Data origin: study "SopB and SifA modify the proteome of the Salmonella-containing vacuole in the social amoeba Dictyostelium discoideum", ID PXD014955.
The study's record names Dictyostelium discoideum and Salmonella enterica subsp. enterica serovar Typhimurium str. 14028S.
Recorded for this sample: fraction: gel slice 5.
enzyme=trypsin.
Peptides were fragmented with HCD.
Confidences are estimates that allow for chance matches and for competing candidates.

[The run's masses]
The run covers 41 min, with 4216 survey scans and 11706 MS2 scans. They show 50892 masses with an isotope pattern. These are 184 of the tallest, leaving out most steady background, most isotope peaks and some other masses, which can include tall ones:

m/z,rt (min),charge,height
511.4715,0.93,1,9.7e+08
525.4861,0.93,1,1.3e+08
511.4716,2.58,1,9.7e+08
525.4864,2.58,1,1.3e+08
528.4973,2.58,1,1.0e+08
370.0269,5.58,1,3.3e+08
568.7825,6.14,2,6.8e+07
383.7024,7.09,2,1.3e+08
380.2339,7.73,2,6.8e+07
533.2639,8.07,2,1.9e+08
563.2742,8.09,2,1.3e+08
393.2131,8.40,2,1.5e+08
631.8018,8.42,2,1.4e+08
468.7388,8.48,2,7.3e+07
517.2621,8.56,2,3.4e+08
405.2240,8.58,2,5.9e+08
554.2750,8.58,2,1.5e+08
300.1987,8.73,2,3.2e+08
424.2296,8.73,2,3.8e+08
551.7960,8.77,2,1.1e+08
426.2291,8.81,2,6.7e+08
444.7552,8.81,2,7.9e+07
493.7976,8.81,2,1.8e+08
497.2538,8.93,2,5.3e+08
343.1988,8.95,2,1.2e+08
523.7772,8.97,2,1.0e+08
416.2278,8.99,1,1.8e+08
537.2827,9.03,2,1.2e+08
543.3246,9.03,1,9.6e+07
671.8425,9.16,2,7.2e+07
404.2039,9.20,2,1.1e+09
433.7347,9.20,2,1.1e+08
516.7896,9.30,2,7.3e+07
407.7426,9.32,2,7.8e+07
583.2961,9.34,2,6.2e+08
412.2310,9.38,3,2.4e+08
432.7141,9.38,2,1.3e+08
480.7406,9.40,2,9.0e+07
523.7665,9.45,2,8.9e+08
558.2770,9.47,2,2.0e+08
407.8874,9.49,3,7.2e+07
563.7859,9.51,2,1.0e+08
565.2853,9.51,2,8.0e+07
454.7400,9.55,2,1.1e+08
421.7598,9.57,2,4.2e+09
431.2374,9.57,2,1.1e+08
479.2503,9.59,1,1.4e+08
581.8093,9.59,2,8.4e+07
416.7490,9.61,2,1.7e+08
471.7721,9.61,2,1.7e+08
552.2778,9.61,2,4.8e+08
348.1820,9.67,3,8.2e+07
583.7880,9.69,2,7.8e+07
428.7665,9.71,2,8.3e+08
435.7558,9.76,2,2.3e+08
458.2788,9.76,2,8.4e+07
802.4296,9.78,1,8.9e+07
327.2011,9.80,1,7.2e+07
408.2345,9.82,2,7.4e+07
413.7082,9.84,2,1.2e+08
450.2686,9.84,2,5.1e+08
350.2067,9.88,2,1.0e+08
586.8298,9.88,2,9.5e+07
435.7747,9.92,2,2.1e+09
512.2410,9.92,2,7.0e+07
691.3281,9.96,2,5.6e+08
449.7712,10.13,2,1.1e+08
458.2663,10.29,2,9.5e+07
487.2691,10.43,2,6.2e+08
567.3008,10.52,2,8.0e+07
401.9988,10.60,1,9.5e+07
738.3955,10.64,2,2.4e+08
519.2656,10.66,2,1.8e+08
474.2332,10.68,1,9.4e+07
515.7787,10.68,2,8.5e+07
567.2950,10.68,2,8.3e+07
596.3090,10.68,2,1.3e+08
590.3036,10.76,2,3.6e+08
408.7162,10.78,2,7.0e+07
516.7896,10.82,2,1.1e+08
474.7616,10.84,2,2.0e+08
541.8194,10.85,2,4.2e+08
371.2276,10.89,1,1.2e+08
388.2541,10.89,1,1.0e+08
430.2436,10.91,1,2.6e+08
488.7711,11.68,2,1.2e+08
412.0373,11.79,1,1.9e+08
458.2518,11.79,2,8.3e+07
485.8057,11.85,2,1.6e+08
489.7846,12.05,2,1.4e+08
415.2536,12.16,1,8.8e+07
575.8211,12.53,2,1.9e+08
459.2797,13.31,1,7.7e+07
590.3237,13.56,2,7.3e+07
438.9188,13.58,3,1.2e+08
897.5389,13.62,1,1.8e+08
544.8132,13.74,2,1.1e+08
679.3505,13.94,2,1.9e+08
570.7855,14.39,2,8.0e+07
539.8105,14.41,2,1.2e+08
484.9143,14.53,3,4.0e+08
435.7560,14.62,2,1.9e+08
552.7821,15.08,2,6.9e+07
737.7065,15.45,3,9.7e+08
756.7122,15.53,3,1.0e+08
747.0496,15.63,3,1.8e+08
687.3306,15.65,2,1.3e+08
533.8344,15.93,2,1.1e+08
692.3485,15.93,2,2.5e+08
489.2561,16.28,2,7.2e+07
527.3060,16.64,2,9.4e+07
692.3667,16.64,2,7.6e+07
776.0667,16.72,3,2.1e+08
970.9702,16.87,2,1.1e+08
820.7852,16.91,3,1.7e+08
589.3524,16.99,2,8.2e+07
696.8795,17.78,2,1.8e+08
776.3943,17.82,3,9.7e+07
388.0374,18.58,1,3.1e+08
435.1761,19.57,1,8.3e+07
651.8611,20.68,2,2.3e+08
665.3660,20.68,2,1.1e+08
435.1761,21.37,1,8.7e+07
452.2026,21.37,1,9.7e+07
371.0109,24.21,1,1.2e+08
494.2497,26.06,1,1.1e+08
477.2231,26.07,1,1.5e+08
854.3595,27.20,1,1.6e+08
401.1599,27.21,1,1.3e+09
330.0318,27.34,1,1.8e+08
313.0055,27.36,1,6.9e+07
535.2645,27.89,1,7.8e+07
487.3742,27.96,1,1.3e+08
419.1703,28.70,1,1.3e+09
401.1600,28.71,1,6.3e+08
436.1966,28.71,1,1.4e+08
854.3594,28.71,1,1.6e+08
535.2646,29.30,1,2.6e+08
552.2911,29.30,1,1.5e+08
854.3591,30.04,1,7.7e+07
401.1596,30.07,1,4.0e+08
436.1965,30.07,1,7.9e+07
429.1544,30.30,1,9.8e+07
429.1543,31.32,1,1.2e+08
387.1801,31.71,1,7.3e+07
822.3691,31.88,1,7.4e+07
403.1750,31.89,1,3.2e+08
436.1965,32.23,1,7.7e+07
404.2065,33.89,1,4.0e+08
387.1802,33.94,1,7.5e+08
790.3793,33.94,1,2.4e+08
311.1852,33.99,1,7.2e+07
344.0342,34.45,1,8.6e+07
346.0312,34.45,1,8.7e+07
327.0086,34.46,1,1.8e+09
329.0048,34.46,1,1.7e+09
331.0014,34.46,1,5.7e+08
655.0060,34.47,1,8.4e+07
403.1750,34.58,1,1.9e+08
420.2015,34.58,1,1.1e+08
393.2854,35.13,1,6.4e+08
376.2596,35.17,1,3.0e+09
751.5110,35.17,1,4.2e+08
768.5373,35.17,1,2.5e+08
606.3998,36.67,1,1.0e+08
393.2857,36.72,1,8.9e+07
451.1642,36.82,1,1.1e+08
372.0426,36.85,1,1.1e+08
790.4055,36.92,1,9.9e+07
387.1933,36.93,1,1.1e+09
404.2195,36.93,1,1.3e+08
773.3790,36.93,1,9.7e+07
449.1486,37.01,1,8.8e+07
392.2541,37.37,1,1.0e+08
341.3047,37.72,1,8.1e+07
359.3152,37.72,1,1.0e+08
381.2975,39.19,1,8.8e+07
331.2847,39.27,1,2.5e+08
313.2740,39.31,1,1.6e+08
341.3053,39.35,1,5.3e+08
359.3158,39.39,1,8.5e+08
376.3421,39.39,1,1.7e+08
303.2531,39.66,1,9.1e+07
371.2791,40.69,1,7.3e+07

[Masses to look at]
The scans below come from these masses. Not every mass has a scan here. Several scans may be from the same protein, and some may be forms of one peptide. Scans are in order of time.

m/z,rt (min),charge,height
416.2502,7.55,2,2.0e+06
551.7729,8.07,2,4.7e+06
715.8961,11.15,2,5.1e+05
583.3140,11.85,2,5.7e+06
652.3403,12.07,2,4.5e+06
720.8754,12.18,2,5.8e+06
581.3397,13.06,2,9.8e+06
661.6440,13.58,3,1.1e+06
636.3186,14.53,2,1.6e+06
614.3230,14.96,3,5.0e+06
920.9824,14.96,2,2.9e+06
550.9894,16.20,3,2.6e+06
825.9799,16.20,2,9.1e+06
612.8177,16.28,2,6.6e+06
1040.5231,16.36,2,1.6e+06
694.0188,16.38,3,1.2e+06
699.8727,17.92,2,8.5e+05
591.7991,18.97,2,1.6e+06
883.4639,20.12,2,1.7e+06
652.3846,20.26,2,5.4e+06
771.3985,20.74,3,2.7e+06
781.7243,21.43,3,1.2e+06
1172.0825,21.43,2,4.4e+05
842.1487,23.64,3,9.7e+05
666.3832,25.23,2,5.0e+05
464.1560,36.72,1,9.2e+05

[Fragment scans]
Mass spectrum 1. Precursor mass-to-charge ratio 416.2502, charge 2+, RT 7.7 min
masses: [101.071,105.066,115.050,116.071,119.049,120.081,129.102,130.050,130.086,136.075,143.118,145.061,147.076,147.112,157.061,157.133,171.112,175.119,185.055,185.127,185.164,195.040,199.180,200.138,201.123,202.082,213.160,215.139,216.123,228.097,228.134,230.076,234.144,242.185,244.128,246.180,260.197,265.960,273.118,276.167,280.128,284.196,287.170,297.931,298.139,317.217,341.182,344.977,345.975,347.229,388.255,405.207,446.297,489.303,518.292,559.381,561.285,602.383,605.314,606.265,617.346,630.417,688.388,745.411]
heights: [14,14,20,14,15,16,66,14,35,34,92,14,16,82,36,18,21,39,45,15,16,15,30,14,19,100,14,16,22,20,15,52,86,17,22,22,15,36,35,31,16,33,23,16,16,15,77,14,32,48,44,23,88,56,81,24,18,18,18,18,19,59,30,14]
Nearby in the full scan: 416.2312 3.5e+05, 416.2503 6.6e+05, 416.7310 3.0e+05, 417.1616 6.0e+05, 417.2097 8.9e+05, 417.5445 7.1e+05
Peptide call: SNAIVLSK (95%)
Fragment ions: 147.112 [y1+], 234.144 [y2+], 347.229 [y3+], 446.297 [y4+], 559.381 [y5+], 630.417 [y6+], 202.082 [b2+], 273.118 [b3+], 129.102 [y1-H2O+], 130.086 [y1-NH3+], 215.139 [y4-NH3++], 185.055 [b2-NH3+], 284.196 [int(AIV)]

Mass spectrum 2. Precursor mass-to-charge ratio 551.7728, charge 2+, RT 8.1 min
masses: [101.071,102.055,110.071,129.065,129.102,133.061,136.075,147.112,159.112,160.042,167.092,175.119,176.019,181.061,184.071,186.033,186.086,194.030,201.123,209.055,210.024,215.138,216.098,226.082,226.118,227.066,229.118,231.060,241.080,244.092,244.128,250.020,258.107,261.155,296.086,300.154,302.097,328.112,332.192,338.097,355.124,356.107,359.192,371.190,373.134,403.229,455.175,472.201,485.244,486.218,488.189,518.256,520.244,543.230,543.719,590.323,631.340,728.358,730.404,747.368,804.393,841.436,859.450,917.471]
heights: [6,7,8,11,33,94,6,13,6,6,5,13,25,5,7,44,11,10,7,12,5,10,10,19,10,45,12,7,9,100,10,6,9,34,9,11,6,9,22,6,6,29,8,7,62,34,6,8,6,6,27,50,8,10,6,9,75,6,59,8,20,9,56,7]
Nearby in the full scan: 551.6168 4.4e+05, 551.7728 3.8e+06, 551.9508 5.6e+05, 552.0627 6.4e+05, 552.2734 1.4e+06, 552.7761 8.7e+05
Peptide call: DQEVIDAANK (99%)
Fragment ions: 147.112 [y1+], 261.155 [y2+], 332.192 [y3+], 403.229 [y4+], 518.256 [y5+], 631.340 [y6+], 730.404 [y7+], 859.450 [y8+], 244.092 [b2+], 373.134 [b3+], 472.201 [b4+], 129.102 [y1-H2O+], 244.128 [y2-NH3+], 841.436 [y8-H2O+], 226.082 [b2-H2O+], 227.066 [b2-NH3+], 355.124 [b3-H2O+], 356.107 [b3-NH3+], 455.175 [b4-NH3+], 216.098 [a2+], 186.086 [int(AN)], 201.123 [int(EV-CO)], 229.118 [int(EV)], 258.107 [int(QE)], 300.154 [int(IDA)], 371.190 [int(IDAA)], 101.071 [imm Q], 102.055 [imm E]

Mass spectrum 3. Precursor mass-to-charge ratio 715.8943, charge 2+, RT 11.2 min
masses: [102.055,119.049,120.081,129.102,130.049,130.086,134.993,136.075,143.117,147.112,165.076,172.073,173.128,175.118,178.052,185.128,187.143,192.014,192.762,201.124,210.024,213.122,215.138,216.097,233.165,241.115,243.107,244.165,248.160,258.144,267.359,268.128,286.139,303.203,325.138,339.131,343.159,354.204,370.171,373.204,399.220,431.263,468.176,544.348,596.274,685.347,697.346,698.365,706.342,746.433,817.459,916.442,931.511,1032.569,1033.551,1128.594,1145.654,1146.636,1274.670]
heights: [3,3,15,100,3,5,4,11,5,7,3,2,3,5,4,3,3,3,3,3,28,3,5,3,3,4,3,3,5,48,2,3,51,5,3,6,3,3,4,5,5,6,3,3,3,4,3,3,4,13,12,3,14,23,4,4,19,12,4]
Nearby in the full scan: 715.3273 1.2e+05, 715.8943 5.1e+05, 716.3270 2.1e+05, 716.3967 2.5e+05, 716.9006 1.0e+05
Peptide call: (cam)-VELTNATTIQGVK (60%); VE(cam)LTNATTIQGVK (30%)
The peaks do not settle the modification site.
Fragment ions (best match): 147.112 [y1+], 303.203 [y3+], 431.263 [y4+], 544.348 [y5+], 746.433 [y7+], 931.511 [y9+], 1032.569 [y10+], 1145.654 [y11+], 1274.670 [y12+], 286.139 [b2+], 399.220 [b3+], 685.347 [b6+], 1128.594 [b10+], 130.086 [y1-NH3+], 268.128 [b2-H2O+], 129.102 [a1+], 258.144 [a2+], 187.143 [int(LT-CO)], 215.138 [int(LT)], 216.097 [int(TN)], 102.055 [imm E]

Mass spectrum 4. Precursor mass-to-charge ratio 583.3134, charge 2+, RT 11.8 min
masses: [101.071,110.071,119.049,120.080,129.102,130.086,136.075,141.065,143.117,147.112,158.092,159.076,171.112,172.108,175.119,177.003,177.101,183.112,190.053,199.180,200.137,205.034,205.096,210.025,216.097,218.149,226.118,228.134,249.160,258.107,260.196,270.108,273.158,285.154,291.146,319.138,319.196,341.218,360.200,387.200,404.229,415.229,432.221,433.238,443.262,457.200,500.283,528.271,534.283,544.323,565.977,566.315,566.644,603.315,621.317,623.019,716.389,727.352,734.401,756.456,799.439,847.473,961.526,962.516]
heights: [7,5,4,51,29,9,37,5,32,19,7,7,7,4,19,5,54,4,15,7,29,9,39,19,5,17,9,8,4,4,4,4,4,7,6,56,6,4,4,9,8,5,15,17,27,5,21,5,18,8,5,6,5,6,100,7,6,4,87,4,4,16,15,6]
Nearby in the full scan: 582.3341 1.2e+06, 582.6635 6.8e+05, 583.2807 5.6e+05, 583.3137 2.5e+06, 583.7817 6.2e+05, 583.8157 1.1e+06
Peptide call: GFNLISTGGTAK (99%)
Fragment ions: 147.112 [y1+], 218.149 [y2+], 319.196 [y3+], 433.238 [y5+], 534.283 [y6+], 621.317 [y7+], 734.401 [y8+], 961.526 [y10+], 205.096 [b2+], 319.138 [b3+], 432.221 [b4+], 129.102 [y1-H2O+], 130.086 [y1-NH3+], 200.137 [y2-H2O+], 415.229 [y5-H2O+], 716.389 [y8-H2O+], 177.101 [a2+], 291.146 [a3+], 404.229 [a4+], 141.065 [int(TG-H2O)], 159.076 [int(TG)], 216.097 [int(TGG)], 228.134 [int(NL)], 341.218 [int(NLI)], 120.080 [imm F]

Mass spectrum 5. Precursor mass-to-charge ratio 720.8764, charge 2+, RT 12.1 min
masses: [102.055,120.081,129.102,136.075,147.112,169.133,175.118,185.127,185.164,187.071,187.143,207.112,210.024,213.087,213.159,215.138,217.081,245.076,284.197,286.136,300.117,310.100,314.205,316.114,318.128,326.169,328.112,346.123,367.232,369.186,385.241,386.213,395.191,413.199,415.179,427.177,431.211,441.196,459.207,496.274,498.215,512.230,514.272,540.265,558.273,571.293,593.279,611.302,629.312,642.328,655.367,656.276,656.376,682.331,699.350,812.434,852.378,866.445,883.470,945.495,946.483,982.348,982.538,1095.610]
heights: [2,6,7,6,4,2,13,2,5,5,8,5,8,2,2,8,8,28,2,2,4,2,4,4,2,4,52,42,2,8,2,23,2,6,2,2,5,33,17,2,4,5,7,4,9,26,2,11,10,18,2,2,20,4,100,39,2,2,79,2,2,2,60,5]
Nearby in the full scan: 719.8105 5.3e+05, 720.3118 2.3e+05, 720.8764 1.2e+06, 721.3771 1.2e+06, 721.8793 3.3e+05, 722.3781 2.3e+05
Peptide call: DETIVAIGAGQPNR (99%)
Fragment ions: 175.118 [y1+], 386.213 [y3+], 514.272 [y4+], 571.293 [y5+], 642.328 [y6+], 699.350 [y7+], 812.434 [y8+], 883.470 [y9+], 982.538 [y10+], 245.076 [b2+], 346.123 [b3+], 459.207 [b4+], 558.273 [b5+], 629.312 [b6+], 369.186 [y3-NH3+], 866.445 [y9-NH3+], 328.112 [b3-H2O+], 441.196 [b4-H2O+], 540.265 [b5-H2O+], 611.302 [b6-H2O+], 217.081 [a2+], 318.128 [a3+], 431.211 [a4+], 185.127 [int(AI)], 185.164 [int(IV-CO)], 187.143 [int(TI-CO)], 213.159 [int(IV)], 215.138 [int(TI)], 284.197 [int(IVA)], 314.205 [int(TIV)], 385.241 [int(TIVA)], 102.055 [imm E]

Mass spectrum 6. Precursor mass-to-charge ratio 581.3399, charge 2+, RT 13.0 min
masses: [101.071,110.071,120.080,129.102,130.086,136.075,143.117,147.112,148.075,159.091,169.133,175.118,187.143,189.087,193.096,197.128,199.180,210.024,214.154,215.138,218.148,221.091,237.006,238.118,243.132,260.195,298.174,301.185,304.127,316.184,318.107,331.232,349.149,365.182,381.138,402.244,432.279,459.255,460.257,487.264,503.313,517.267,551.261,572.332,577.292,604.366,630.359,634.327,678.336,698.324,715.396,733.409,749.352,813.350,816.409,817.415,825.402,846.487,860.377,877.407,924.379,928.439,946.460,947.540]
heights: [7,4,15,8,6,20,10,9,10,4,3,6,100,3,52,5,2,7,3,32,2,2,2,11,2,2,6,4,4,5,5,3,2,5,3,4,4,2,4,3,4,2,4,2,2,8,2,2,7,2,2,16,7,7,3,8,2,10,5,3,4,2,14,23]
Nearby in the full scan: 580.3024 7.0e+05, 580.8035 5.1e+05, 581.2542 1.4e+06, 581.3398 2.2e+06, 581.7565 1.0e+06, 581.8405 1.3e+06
Peptide call: TLTLETATALK (99%)
Fragment ions: 147.112 [y1+], 260.195 [y2+], 331.232 [y3+], 432.279 [y4+], 503.313 [y5+], 604.366 [y6+], 733.409 [y7+], 846.487 [y8+], 947.540 [y9+], 215.138 [b2+], 316.184 [b3+], 129.102 [y1-H2O+], 130.086 [y1-NH3+], 715.396 [y7-H2O+], 197.128 [b2-H2O+], 298.174 [b3-H2O+], 187.143 [a2+], 572.332 [parent-H2O++], 243.132 [int(LE)]

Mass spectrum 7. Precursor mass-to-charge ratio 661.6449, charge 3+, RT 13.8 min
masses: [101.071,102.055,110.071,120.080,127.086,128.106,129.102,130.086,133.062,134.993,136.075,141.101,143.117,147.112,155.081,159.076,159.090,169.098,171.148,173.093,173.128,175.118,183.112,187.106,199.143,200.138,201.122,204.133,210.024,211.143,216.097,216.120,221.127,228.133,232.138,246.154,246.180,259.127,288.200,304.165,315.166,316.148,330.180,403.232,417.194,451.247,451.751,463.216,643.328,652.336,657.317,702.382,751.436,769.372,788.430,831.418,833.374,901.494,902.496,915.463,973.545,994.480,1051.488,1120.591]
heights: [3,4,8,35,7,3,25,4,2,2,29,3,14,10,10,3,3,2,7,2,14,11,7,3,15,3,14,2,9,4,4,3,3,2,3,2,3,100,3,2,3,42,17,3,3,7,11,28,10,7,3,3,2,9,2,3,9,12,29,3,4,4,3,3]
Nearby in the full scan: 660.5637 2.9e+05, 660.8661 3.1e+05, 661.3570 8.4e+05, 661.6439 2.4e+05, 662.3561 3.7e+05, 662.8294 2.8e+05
Peptide call: VQQVSDVTEYPEM(ox)LDGR at M+1 (30%)
Fragment ions: 175.118 [y1+], 232.138 [y2+], 833.374 [y7+], 417.194 [y7++], 228.133 [b2+], 657.317 [b6+], 200.138 [a2+], 101.071 [imm Q], 102.055 [imm E], 136.075 [imm Y]

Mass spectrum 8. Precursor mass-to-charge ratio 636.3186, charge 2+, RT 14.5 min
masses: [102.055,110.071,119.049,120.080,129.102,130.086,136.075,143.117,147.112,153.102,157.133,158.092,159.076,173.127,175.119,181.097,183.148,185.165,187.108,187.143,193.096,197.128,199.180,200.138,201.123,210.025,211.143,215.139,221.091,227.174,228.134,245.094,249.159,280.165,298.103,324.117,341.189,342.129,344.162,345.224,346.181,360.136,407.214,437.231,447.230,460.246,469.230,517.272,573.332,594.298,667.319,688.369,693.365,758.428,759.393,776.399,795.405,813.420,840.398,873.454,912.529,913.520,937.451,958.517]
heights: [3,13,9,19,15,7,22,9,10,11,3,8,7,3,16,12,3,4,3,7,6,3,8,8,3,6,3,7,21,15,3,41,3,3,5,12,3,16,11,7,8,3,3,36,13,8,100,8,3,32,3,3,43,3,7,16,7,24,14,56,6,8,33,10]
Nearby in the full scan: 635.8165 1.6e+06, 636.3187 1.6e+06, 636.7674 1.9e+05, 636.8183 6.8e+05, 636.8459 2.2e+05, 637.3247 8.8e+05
Peptide call: YGIPM(ox)VFTGNR at M+1 (99%)
Fragment ions: 175.119 [y1+], 346.181 [y3+], 447.230 [y4+], 594.298 [y5+], 693.365 [y6+], 840.398 [y7+], 937.451 [y8+], 469.230 [y8++], 221.091 [b2+], 158.092 [y1-NH3+], 776.399 [y7-CH4SO+], 873.454 [y8-CH4SO+], 437.231 [y8-CH4SO++], 193.096 [a2+], 159.076 [int(TG)], 183.148 [int(IP-CO)], 211.143 [int(IP)], 245.094 [int(PM(ox))], 344.162 [int(PM(ox)V)], 120.080 [imm F], 136.075 [imm Y]

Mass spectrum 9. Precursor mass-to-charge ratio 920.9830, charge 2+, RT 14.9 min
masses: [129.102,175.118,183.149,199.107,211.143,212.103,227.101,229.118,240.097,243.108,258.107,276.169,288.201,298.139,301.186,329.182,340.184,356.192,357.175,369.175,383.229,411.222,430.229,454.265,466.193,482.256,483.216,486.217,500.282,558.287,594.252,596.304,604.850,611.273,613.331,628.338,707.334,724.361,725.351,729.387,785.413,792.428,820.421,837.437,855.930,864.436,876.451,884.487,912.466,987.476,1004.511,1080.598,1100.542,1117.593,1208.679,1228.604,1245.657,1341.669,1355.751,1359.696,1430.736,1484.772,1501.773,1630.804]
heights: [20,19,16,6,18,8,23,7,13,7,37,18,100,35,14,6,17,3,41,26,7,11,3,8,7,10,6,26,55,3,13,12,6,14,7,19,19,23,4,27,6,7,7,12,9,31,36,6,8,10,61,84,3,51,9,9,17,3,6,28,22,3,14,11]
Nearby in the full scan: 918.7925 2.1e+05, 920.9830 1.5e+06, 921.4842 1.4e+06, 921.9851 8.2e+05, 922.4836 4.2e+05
Peptide call: IPEAANQIQFTQPDIR (99%)
Fragment ions: 175.118 [y1+], 288.201 [y2+], 500.282 [y4+], 628.338 [y5+], 729.387 [y6+], 876.451 [y7+], 1004.511 [y8+], 1117.593 [y9+], 1245.657 [y10+], 1359.696 [y11+], 1430.736 [y12+], 1501.773 [y13+], 1630.804 [y14+], 864.436 [y15++], 211.143 [b2+], 340.184 [b3+], 411.222 [b4+], 482.256 [b5+], 596.304 [b6+], 724.361 [b7+], 837.437 [b8+], 1341.669 [b12+], 987.476 [y8-NH3+], 855.930 [y15-NH3++], 707.334 [b7-NH3+], 820.421 [b8-NH3+], 183.149 [a2+], 383.229 [a4+], 454.265 [a5+], 912.466 [parent-NH3++], 199.107 [int(PE-CO)], 227.101 [int(PE)], 229.118 [int(DI)], 243.108 [int(NQ)], 298.139 [int(PEA)], 356.192 [int(NQI)], 369.175 [int(PEAA)], 483.216 [int(PEAAN)], 611.273 [int(PEAANQ)]

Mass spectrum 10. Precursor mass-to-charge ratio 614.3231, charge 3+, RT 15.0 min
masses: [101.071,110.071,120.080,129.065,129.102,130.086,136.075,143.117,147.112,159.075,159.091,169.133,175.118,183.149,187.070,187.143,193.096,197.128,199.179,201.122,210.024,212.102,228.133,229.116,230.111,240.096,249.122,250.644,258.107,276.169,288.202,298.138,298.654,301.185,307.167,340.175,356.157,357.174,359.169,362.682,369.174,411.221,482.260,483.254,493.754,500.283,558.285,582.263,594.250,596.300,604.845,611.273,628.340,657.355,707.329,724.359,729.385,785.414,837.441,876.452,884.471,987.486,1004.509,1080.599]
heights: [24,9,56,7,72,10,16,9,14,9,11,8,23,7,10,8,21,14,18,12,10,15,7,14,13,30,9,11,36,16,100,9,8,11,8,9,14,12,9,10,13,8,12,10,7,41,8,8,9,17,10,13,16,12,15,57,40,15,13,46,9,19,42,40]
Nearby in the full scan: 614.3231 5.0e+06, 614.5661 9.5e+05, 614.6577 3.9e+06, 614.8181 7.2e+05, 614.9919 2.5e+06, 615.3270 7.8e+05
Same neutral mass as scan 9, in a different charge state and at about the same time. The peaks in common include scan 9's b8+, y1+, y2+, y4+, y5+, y6+, y7+ and y8+.
Peptide call: IPEAANQIQFTQPDIR (99%)
Fragment ions: 175.118 [y1+], 288.202 [y2+], 500.283 [y4+], 250.644 [y4++], 628.340 [y5+], 729.385 [y6+], 876.452 [y7+], 1004.509 [y8+], 411.221 [b4+], 482.260 [b5+], 596.300 [b6+], 724.359 [b7+], 837.441 [b8+], 483.254 [y4-NH3+], 987.486 [y8-NH3+], 493.754 [y8-H2O++], 707.329 [b7-NH3+], 183.149 [a2+], 201.122 [int(DI-CO)], 212.102 [int(TQ-H2O)], 229.116 [int(DI)], 230.111 [int(TQ)], 249.122 [int(FT)], 298.138 [int(PEA)], 369.174 [int(PEAA)], 611.273 [int(PEAANQ)], 101.071 [imm Q], 120.080 [imm F]

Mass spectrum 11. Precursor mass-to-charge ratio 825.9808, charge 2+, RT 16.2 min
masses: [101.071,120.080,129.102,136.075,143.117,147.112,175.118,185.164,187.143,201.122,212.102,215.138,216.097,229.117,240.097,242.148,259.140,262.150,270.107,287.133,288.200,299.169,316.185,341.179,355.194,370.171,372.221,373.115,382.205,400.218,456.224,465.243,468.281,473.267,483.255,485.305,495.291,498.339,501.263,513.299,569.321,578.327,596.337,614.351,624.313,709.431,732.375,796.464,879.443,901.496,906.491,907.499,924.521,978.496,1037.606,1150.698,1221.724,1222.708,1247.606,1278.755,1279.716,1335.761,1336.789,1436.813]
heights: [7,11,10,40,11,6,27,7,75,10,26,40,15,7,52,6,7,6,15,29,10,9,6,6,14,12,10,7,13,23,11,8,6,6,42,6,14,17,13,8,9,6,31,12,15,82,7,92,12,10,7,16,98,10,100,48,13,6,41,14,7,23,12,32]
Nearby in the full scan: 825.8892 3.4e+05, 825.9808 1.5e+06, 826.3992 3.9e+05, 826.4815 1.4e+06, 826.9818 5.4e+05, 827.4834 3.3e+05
Peptide call: TITGGALLQSPNPIIR (99%)
Fragment ions: 175.118 [y1+], 288.200 [y2+], 498.339 [y4+], 709.431 [y6+], 796.464 [y7+], 924.521 [y8+], 1037.606 [y9+], 1150.698 [y10+], 1221.724 [y11+], 1278.755 [y12+], 1335.761 [y13+], 1436.813 [y14+], 215.138 [b2+], 316.185 [b3+], 501.263 [b6+], 614.351 [b7+], 907.499 [y8-NH3+], 355.194 [b4-H2O+], 483.255 [b6-H2O+], 596.337 [b7-H2O+], 187.143 [a2+], 473.267 [a6+], 212.102 [int(PN)], 216.097 [int(QS)], 242.148 [int(LQ)], 287.133 [int(TGGA)], 299.169 [int(GGAL)], 101.071 [imm Q]

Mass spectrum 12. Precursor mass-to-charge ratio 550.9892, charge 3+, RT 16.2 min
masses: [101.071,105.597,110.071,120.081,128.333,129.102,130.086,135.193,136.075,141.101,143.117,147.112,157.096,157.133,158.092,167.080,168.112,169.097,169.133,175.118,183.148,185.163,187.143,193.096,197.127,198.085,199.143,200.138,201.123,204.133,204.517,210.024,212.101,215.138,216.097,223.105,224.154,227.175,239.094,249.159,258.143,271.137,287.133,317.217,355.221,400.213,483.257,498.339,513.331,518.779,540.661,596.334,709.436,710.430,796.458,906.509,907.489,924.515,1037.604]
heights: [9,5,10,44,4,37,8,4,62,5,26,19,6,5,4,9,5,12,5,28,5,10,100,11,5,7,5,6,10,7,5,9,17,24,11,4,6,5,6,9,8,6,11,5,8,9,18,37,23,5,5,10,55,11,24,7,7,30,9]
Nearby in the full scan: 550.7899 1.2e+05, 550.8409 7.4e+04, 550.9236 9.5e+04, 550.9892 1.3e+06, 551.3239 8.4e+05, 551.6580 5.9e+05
The same neutral mass as scan 11, at another charge and at about the same time. Recurring here: scan 11's b2+, y1+, y4+, y6+, y7+, y8+ and y9+.
Peptide call: TITGGALLQSPNPIIR (90%)
Fragment ions: 175.118 [y1+], 498.339 [y4+], 709.436 [y6+], 355.221 [y6++], 796.458 [y7+], 924.515 [y8+], 1037.604 [y9+], 215.138 [b2+], 158.092 [y1-NH3+], 906.509 [y8-H2O+], 907.489 [y8-NH3+], 197.127 [b2-H2O+], 483.257 [b6-H2O+], 596.334 [b7-H2O+], 187.143 [a2+], 198.085 [int(QS-H2O)], 212.101 [int(PN)], 216.097 [int(QS)], 227.175 [int(LL)], 287.133 [int(TGGA)], 101.071 [imm Q]

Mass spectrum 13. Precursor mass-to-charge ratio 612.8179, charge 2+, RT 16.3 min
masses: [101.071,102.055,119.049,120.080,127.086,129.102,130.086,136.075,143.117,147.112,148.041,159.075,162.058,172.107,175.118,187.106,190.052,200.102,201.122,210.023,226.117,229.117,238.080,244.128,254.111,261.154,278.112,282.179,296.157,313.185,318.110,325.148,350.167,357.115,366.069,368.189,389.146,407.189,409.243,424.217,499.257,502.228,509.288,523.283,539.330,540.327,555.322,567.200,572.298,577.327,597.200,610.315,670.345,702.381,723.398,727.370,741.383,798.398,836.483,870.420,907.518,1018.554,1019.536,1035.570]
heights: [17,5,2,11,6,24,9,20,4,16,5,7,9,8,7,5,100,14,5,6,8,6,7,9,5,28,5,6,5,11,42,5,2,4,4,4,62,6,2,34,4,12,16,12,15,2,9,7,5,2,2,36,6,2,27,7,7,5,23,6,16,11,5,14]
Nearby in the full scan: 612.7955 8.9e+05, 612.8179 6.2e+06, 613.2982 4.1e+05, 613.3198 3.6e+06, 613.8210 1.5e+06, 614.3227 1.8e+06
Peptide call: (ac)-M(ox)QALLSVYNK (99%)
Fragment ions: 147.112 [y1+], 261.154 [y2+], 424.217 [y3+], 523.283 [y4+], 610.315 [y5+], 723.398 [y6+], 836.483 [y7+], 907.518 [y8+], 1035.570 [y9+], 190.052 [b1+], 318.110 [b2+], 389.146 [b3+], 502.228 [b4+], 129.102 [y1-H2O+], 130.086 [y1-NH3+], 244.128 [y2-NH3+], 407.189 [y3-NH3+], 1018.554 [y9-NH3+], 509.288 [y9-H2O++], 254.111 [b2-CH4SO+], 325.148 [b3-CH4SO+], 162.058 [a1+], 172.107 [int(QA-CO)], 187.106 [int(SV)], 200.102 [int(QA)], 201.122 [int(LS)], 278.112 [int(YN)], 313.185 [int(QAL)], 350.167 [int(SVY)], 101.071 [imm Q], 136.075 [imm Y]

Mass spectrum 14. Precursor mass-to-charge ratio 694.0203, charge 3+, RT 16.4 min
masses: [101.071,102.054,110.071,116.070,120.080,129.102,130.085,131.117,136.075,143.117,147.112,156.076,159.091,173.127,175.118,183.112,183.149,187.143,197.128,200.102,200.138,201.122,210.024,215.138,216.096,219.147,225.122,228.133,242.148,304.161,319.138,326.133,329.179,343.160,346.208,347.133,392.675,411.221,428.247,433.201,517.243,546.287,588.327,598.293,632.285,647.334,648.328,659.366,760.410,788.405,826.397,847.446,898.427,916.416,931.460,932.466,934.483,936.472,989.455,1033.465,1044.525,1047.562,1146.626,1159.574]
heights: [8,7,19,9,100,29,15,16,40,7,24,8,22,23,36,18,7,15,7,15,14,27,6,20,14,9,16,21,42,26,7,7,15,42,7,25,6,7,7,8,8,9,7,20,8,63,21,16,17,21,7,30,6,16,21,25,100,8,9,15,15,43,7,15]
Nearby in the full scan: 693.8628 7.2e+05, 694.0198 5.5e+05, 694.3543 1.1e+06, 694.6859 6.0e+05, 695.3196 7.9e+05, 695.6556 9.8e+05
Peptide call: IQSSTDSTNVLSSITLEER (99%)
Fragment ions: 175.118 [y1+], 304.161 [y2+], 433.201 [y3+], 546.287 [y4+], 647.334 [y5+], 760.410 [y6+], 847.446 [y7+], 934.483 [y8+], 1047.562 [y9+], 1146.626 [y10+], 242.148 [b2+], 329.179 [b3+], 632.285 [b6+], 1033.465 [b10+], 225.122 [b2-NH3+], 428.247 [int(TNVL)], 101.071 [imm Q], 102.054 [imm E]

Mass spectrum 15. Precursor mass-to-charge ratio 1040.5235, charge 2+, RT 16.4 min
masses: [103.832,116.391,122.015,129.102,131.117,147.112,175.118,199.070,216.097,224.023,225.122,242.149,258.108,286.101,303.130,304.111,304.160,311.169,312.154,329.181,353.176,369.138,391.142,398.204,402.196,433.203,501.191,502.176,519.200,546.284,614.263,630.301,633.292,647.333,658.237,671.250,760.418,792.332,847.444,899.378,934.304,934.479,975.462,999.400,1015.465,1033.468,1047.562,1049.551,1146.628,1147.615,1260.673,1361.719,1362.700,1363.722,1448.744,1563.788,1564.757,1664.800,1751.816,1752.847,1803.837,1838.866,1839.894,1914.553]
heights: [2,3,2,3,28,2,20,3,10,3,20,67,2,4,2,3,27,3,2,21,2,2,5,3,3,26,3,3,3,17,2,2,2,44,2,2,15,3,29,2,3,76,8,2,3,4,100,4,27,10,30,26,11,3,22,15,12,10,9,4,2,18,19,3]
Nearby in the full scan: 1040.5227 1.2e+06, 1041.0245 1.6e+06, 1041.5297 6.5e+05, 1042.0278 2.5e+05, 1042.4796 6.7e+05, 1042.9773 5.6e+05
The same neutral mass as scan 14, in a different charge state and at about the same time. The peaks in common include that scan's y3+, y4+, y5+, y6+, y7+, y8+, y9+ and y10+.
Peptide call: IQSSTDSTNVLSSITLEER (99%)
Fragment ions: 175.118 [y1+], 304.160 [y2+], 433.203 [y3+], 546.284 [y4+], 647.333 [y5+], 760.418 [y6+], 847.444 [y7+], 934.479 [y8+], 1047.562 [y9+], 1146.628 [y10+], 1260.673 [y11+], 1361.719 [y12+], 1448.744 [y13+], 1563.788 [y14+], 242.149 [b2+], 329.181 [b3+], 1033.468 [b10+], 630.301 [y5-NH3+], 975.462 [y18-NH3++], 225.122 [b2-NH3+], 311.169 [b3-H2O+], 312.154 [b3-NH3+], 398.204 [b4-H2O+], 1015.465 [b10-H2O+], 216.097 [int(QS)], 286.101 [int(STD-H2O)], 303.130 [int(QSS)], 304.111 [int(STD)], 391.142 [int(SSTD)], 402.196 [int(STNV)]

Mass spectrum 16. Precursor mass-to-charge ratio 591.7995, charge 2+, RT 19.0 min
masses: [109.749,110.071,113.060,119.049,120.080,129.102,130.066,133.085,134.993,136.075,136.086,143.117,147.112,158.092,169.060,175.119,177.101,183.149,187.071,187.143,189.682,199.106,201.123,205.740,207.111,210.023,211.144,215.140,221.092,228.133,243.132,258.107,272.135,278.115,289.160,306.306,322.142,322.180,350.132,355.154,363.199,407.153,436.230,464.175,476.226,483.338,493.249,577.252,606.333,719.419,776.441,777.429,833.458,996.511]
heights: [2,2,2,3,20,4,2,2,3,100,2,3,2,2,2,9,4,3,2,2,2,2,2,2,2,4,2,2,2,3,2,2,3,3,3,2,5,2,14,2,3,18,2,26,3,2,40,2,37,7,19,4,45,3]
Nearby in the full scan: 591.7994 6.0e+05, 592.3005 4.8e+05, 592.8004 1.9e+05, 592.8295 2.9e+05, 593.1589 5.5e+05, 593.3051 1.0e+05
Peptide call: (fo)-SAYGGILGFNR (90%)
Fragment ions: 175.119 [y1+], 289.160 [y2+], 436.230 [y3+], 493.249 [y4+], 606.333 [y5+], 719.419 [y6+], 776.441 [y7+], 833.458 [y8+], 996.511 [y9+], 187.071 [b2+], 350.132 [b3+], 407.153 [b4+], 464.175 [b5+], 577.252 [b6+], 158.092 [y1-NH3+], 272.135 [y2-NH3+], 476.226 [y4-NH3+], 169.060 [b2-H2O+], 322.142 [a3+], 221.092 [int(YG)], 228.133 [int(GGI)], 120.080 [imm F], 136.075 [imm Y]

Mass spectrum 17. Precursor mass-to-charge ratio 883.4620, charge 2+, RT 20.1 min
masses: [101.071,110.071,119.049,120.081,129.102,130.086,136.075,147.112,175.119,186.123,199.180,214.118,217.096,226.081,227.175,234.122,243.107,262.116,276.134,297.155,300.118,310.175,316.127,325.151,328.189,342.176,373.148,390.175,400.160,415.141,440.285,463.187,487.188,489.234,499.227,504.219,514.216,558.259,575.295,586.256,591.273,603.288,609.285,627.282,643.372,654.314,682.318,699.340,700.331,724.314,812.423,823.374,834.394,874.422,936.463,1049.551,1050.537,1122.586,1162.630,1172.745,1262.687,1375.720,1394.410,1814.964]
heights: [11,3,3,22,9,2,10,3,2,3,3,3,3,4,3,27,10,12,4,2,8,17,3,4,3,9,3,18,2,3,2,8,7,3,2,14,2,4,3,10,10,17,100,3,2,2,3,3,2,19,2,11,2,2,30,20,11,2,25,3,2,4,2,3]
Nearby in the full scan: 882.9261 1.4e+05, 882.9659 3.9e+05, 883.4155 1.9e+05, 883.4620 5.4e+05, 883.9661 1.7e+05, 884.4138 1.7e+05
Peptide call: NFQNVLIIVDPSDYK at M+1 (99%)
Fragment ions: 147.112 [y1+], 310.175 [y2+], 609.285 [y5+], 724.314 [y6+], 823.374 [y7+], 936.463 [y8+], 1049.551 [y9+], 1162.630 [y10+], 262.116 [b2+], 390.175 [b3+], 504.219 [b4+], 603.288 [b5+], 129.102 [y1-H2O+], 130.086 [y1-NH3+], 591.273 [y5-H2O+], 373.148 [b3-NH3+], 487.188 [b4-NH3+], 586.256 [b5-NH3+], 699.340 [b6-NH3+], 812.423 [b7-NH3+], 234.122 [a2+], 575.295 [a5+], 186.123 [int(NV-CO)], 199.180 [int(LI-CO)], 214.118 [int(NV)], 227.175 [int(LI)], 243.107 [int(QN)], 276.134 [int(FQ)], 300.118 [int(DPS)], 342.176 [int(QNV)], 415.141 [int(DPSD)], 440.285 [int(NVLI)], 101.071 [imm Q], 120.081 [imm F], 136.075 [imm Y]

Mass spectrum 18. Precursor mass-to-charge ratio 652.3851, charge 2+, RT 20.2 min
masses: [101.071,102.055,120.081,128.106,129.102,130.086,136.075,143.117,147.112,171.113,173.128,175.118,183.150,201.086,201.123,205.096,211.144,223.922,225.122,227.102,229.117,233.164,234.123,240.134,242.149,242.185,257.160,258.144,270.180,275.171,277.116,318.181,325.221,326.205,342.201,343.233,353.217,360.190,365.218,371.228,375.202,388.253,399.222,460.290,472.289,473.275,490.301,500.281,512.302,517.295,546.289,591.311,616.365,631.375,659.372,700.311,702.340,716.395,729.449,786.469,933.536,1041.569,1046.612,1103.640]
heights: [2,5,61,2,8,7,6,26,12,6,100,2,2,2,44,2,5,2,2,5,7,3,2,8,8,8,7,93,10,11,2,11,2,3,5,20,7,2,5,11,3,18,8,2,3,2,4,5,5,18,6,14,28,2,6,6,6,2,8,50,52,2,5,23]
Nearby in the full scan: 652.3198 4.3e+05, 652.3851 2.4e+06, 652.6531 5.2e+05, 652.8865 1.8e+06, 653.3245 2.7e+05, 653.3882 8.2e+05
Peptide call: SLGLFGIVELQK (99%)
Fragment ions: 147.112 [y1+], 275.171 [y2+], 388.253 [y3+], 517.295 [y4+], 616.365 [y5+], 729.449 [y6+], 786.469 [y7+], 933.536 [y8+], 1046.612 [y9+], 1103.640 [y10+], 201.123 [b2+], 258.144 [b3+], 371.228 [b4+], 129.102 [y1-H2O+], 130.086 [y1-NH3+], 257.160 [y2-H2O+], 240.134 [b3-H2O+], 353.217 [b4-H2O+], 500.281 [b5-H2O+], 173.128 [a2+], 343.233 [a4+], 143.117 [int(LG-CO)], 171.113 [int(LG)], 205.096 [int(FG)], 229.117 [int(VE)], 242.149 [int(LQ)], 270.180 [int(GIV)], 318.181 [int(GLF)], 342.201 [int(IVE)], 375.202 [int(GLFG)], 399.222 [int(GIVE)], 101.071 [imm Q], 102.055 [imm E], 120.081 [imm F]

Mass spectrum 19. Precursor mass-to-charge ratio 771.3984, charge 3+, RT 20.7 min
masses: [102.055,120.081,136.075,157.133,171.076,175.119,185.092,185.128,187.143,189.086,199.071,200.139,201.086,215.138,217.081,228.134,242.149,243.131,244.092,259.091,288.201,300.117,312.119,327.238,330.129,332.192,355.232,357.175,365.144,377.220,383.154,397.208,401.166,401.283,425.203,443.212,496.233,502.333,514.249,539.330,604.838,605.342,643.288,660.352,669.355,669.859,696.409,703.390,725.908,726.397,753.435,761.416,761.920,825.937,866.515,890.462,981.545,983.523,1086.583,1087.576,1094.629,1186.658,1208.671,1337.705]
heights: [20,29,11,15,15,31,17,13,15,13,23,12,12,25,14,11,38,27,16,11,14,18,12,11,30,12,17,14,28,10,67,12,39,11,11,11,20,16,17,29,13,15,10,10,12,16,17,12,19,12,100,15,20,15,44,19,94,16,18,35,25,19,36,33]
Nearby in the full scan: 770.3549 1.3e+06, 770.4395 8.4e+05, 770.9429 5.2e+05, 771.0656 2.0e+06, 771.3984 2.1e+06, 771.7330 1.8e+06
Peptide call: ESTTLEEAIENIDIGGHTLIR at M+1 (99%)
Fragment ions: 175.119 [y1+], 288.201 [y2+], 401.283 [y3+], 502.333 [y4+], 696.409 [y6+], 753.435 [y7+], 377.220 [y7++], 866.515 [y8+], 981.545 [y9+], 1094.629 [y10+], 1208.671 [y11+], 604.838 [y11++], 1337.705 [y12+], 669.355 [y12++], 725.908 [y13++], 761.416 [y14++], 825.937 [y15++], 890.462 [y16++], 217.081 [b2+], 660.352 [y12-H2O++], 199.071 [b2-H2O+], 300.117 [b3-H2O+], 401.166 [b4-H2O+], 514.249 [b5-H2O+], 643.288 [b6-H2O+], 102.055 [a1+], 189.086 [a2+], 157.133 [int(AI-CO)], 185.128 [int(AI)], 187.143 [int(TL-CO)], 200.139 [int(NI-CO)], 201.086 [int(EA)], 215.138 [int(TL)], 228.134 [int(NI)], 243.131 [int(LE)], 244.092 [int(EN)], 259.091 [int(EE)], 312.119 [int(EEA-H2O)], 330.129 [int(EEA)], 357.175 [int(IEN)], 443.212 [int(LEEA)], 605.342 [y11++ M+1], 669.859 [y12++ M+1], 761.920 [y14++ M+1]

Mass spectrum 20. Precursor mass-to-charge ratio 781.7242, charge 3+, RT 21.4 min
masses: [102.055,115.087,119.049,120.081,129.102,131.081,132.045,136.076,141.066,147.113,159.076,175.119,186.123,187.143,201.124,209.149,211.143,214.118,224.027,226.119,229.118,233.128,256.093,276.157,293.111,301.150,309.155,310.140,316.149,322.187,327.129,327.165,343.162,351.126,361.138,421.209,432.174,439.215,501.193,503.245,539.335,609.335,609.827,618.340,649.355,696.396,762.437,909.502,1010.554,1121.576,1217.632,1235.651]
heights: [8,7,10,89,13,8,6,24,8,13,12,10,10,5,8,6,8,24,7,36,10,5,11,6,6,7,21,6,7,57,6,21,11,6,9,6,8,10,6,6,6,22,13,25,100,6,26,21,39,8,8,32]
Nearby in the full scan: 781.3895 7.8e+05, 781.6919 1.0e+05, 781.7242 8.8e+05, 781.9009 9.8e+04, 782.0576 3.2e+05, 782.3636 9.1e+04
Peptide call: GTDSASVNVEFPQTFLPLYEK at M+1 (99%)
Fragment ions: 147.113 [y1+], 276.157 [y2+], 439.215 [y3+], 649.355 [y5+], 762.437 [y6+], 909.502 [y7+], 1010.554 [y8+], 1235.651 [y10+], 618.340 [y10++], 159.076 [b2+], 361.138 [b4+], 432.174 [b5+], 129.102 [y1-H2O+], 421.209 [y3-H2O+], 1121.576 [y9-NH3+], 609.335 [y10-H2O++], 609.827 [y10-NH3++], 141.066 [b2-H2O+], 256.093 [b3-H2O+], 501.193 [b6-H2O+], 131.081 [a2+], 186.123 [int(VN-CO)], 201.124 [int(VE-CO)], 211.143 [int(LP)], 214.118 [int(VN)], 226.119 [int(PQ)], 229.118 [int(VE)], 293.111 [int(YE)], 301.150 [int(SVN)], 309.155 [int(PQT-H2O)], 327.165 [int(PQT)], 343.162 [int(NVE)], 102.055 [imm E], 120.081 [imm F], 136.076 [imm Y]

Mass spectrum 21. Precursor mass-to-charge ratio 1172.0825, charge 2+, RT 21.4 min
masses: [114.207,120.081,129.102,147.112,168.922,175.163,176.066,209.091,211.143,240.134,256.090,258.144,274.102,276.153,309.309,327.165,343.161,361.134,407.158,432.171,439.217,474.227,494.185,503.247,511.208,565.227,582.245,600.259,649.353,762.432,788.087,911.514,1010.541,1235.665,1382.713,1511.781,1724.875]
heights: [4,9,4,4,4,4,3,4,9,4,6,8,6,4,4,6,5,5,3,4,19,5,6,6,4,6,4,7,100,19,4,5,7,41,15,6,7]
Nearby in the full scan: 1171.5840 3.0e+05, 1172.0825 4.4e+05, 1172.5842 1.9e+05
Peptide call: GTDSASVNVEFPQTFLPLYEK at M+1 (99%)
Fragment ions: 147.112 [y1+], 276.153 [y2+], 439.217 [y3+], 649.353 [y5+], 762.432 [y6+], 1010.541 [y8+], 1235.665 [y10+], 1382.713 [y11+], 1511.781 [y12+], 1724.875 [y14+], 274.102 [b3+], 361.134 [b4+], 432.171 [b5+], 129.102 [y1-H2O+], 258.144 [y2-H2O+], 256.090 [b3-H2O+], 600.259 [b7-H2O+], 211.143 [int(LP)], 327.165 [int(PQT)], 343.161 [int(NVE)], 503.247 [int(PLYE)], 120.081 [imm F]

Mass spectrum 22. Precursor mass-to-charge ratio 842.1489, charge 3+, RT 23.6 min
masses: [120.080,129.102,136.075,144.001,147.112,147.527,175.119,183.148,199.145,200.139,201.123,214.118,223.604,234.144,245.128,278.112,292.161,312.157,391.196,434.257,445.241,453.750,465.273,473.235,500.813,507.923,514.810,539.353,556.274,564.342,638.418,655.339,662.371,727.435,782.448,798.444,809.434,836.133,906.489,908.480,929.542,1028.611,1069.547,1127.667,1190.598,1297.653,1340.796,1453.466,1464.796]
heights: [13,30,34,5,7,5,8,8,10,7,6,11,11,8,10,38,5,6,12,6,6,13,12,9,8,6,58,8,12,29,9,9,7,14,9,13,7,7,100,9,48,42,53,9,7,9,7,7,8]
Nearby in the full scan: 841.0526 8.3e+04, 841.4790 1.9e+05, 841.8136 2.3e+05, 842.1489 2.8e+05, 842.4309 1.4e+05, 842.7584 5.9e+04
Peptide call: YNIKPISIVVVNLYPFVETVSK at M+2 (99%)
Fragment ions: 147.112 [y1+], 234.144 [y2+], 434.257 [y4+], 662.371 [y6+], 809.434 [y7+], 906.489 [y8+], 453.750 [y8++], 1069.547 [y9+], 278.112 [b2+], 391.196 [b3+], 929.542 [b8+], 465.273 [b8++], 1028.611 [b9+], 514.810 [b9++], 1127.667 [b10+], 564.342 [b10++], 1340.796 [b12+], 727.435 [b13++], 129.102 [y1-H2O+], 445.241 [y8-NH3++], 798.444 [b7-H2O+], 199.145 [int(VV)], 201.123 [int(IS)], 214.118 [int(VN)], 245.128 [int(PF)], 473.235 [int(PFVE)], 120.080 [imm F], 136.075 [imm Y]

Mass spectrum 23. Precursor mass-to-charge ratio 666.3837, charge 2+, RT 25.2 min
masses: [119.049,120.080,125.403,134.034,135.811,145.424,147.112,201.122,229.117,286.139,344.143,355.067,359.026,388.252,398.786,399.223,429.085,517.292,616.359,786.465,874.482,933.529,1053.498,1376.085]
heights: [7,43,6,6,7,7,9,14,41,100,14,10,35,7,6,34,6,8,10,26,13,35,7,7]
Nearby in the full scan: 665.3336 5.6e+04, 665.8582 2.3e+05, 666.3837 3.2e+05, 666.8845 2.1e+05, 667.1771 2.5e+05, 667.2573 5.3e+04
Compared with scan 18, this peptide measures about 28.00 Da heavier. Recurring here: that scan's y1+, y3+, y4+, y5+, y7+ and y8+. Shifted by that mass: that scan's b2+ to 229.117, b3+ to 286.139, b4+ to 399.223.
Peptide call: (fo)-SLGLFGIVELQK (75%); S(fo)LGLFGIVELQK (10%)
The peaks do not settle the modification site.
Fragment ions (best match): 147.112 [y1+], 388.252 [y3+], 517.292 [y4+], 616.359 [y5+], 786.465 [y7+], 933.529 [y8+], 229.117 [b2+], 286.139 [b3+], 399.223 [b4+], 201.122 [a2+], 120.080 [imm F]

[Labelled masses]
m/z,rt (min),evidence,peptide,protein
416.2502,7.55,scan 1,SNAIVLSK,purH
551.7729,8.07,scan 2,DQEVIDAANK,purH
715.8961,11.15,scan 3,(cam)-VELTNATTIQGVK (site uncertain),purH
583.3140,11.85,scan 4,GFNLISTGGTAK,purH
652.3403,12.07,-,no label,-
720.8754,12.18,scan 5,DETIVAIGAGQPNR,purH
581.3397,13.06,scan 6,TLTLETATALK,purH
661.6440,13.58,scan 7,VQQVSDVTEYPEM(ox)LDGR at M+1 (only a guess),"purH, if the peptide is right"
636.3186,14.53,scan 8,YGIPM(ox)VFTGNR at M+1,purH
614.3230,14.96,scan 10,IPEAANQIQFTQPDIR,purH
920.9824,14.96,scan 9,IPEAANQIQFTQPDIR,purH
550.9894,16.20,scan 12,TITGGALLQSPNPIIR,purH
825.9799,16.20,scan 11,TITGGALLQSPNPIIR,purH
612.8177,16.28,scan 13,(ac)-M(ox)QALLSVYNK,purH
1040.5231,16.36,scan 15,IQSSTDSTNVLSSITLEER,purH
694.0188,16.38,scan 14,IQSSTDSTNVLSSITLEER,purH
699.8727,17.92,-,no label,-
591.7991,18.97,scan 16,(fo)-SAYGGILGFNR,purH
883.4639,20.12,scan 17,NFQNVLIIVDPSDYK at M+1,purH
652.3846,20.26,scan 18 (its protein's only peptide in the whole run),SLGLFGIVELQK,Aminotransferase class-III (Q1ZXC3) (rests on one peptide)
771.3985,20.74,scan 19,ESTTLEEAIENIDIGGHTLIR at M+1,purH
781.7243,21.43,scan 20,GTDSASVNVEFPQTFLPLYEK at M+1,purH
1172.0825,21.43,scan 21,GTDSASVNVEFPQTFLPLYEK at M+1,purH
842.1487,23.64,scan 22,YNIKPISIVVVNLYPFVETVSK at M+2,purH
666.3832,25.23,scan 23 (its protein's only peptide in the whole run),(fo)-SLGLFGIVELQK (site uncertain),Aminotransferase class-III (Q1ZXC3) (rests on one peptide)
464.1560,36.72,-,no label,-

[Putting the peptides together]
- Scans 1, 2, 3, 4, 5, 6, 8, 9, 10, 11, 12, 13, 14, 15, 16, 17, 19, 20, 21 and 22: 16 peptides of Bifunctional purine biosynthesis protein purH (purH, Q86L14). These scans cover residues 1-10, 24-35, 88-130, 135-149, 155-173, 198-231, 324-345, 376-407, 445-466 and 518-538 of its 542 residues. Scan 7 may belong here too.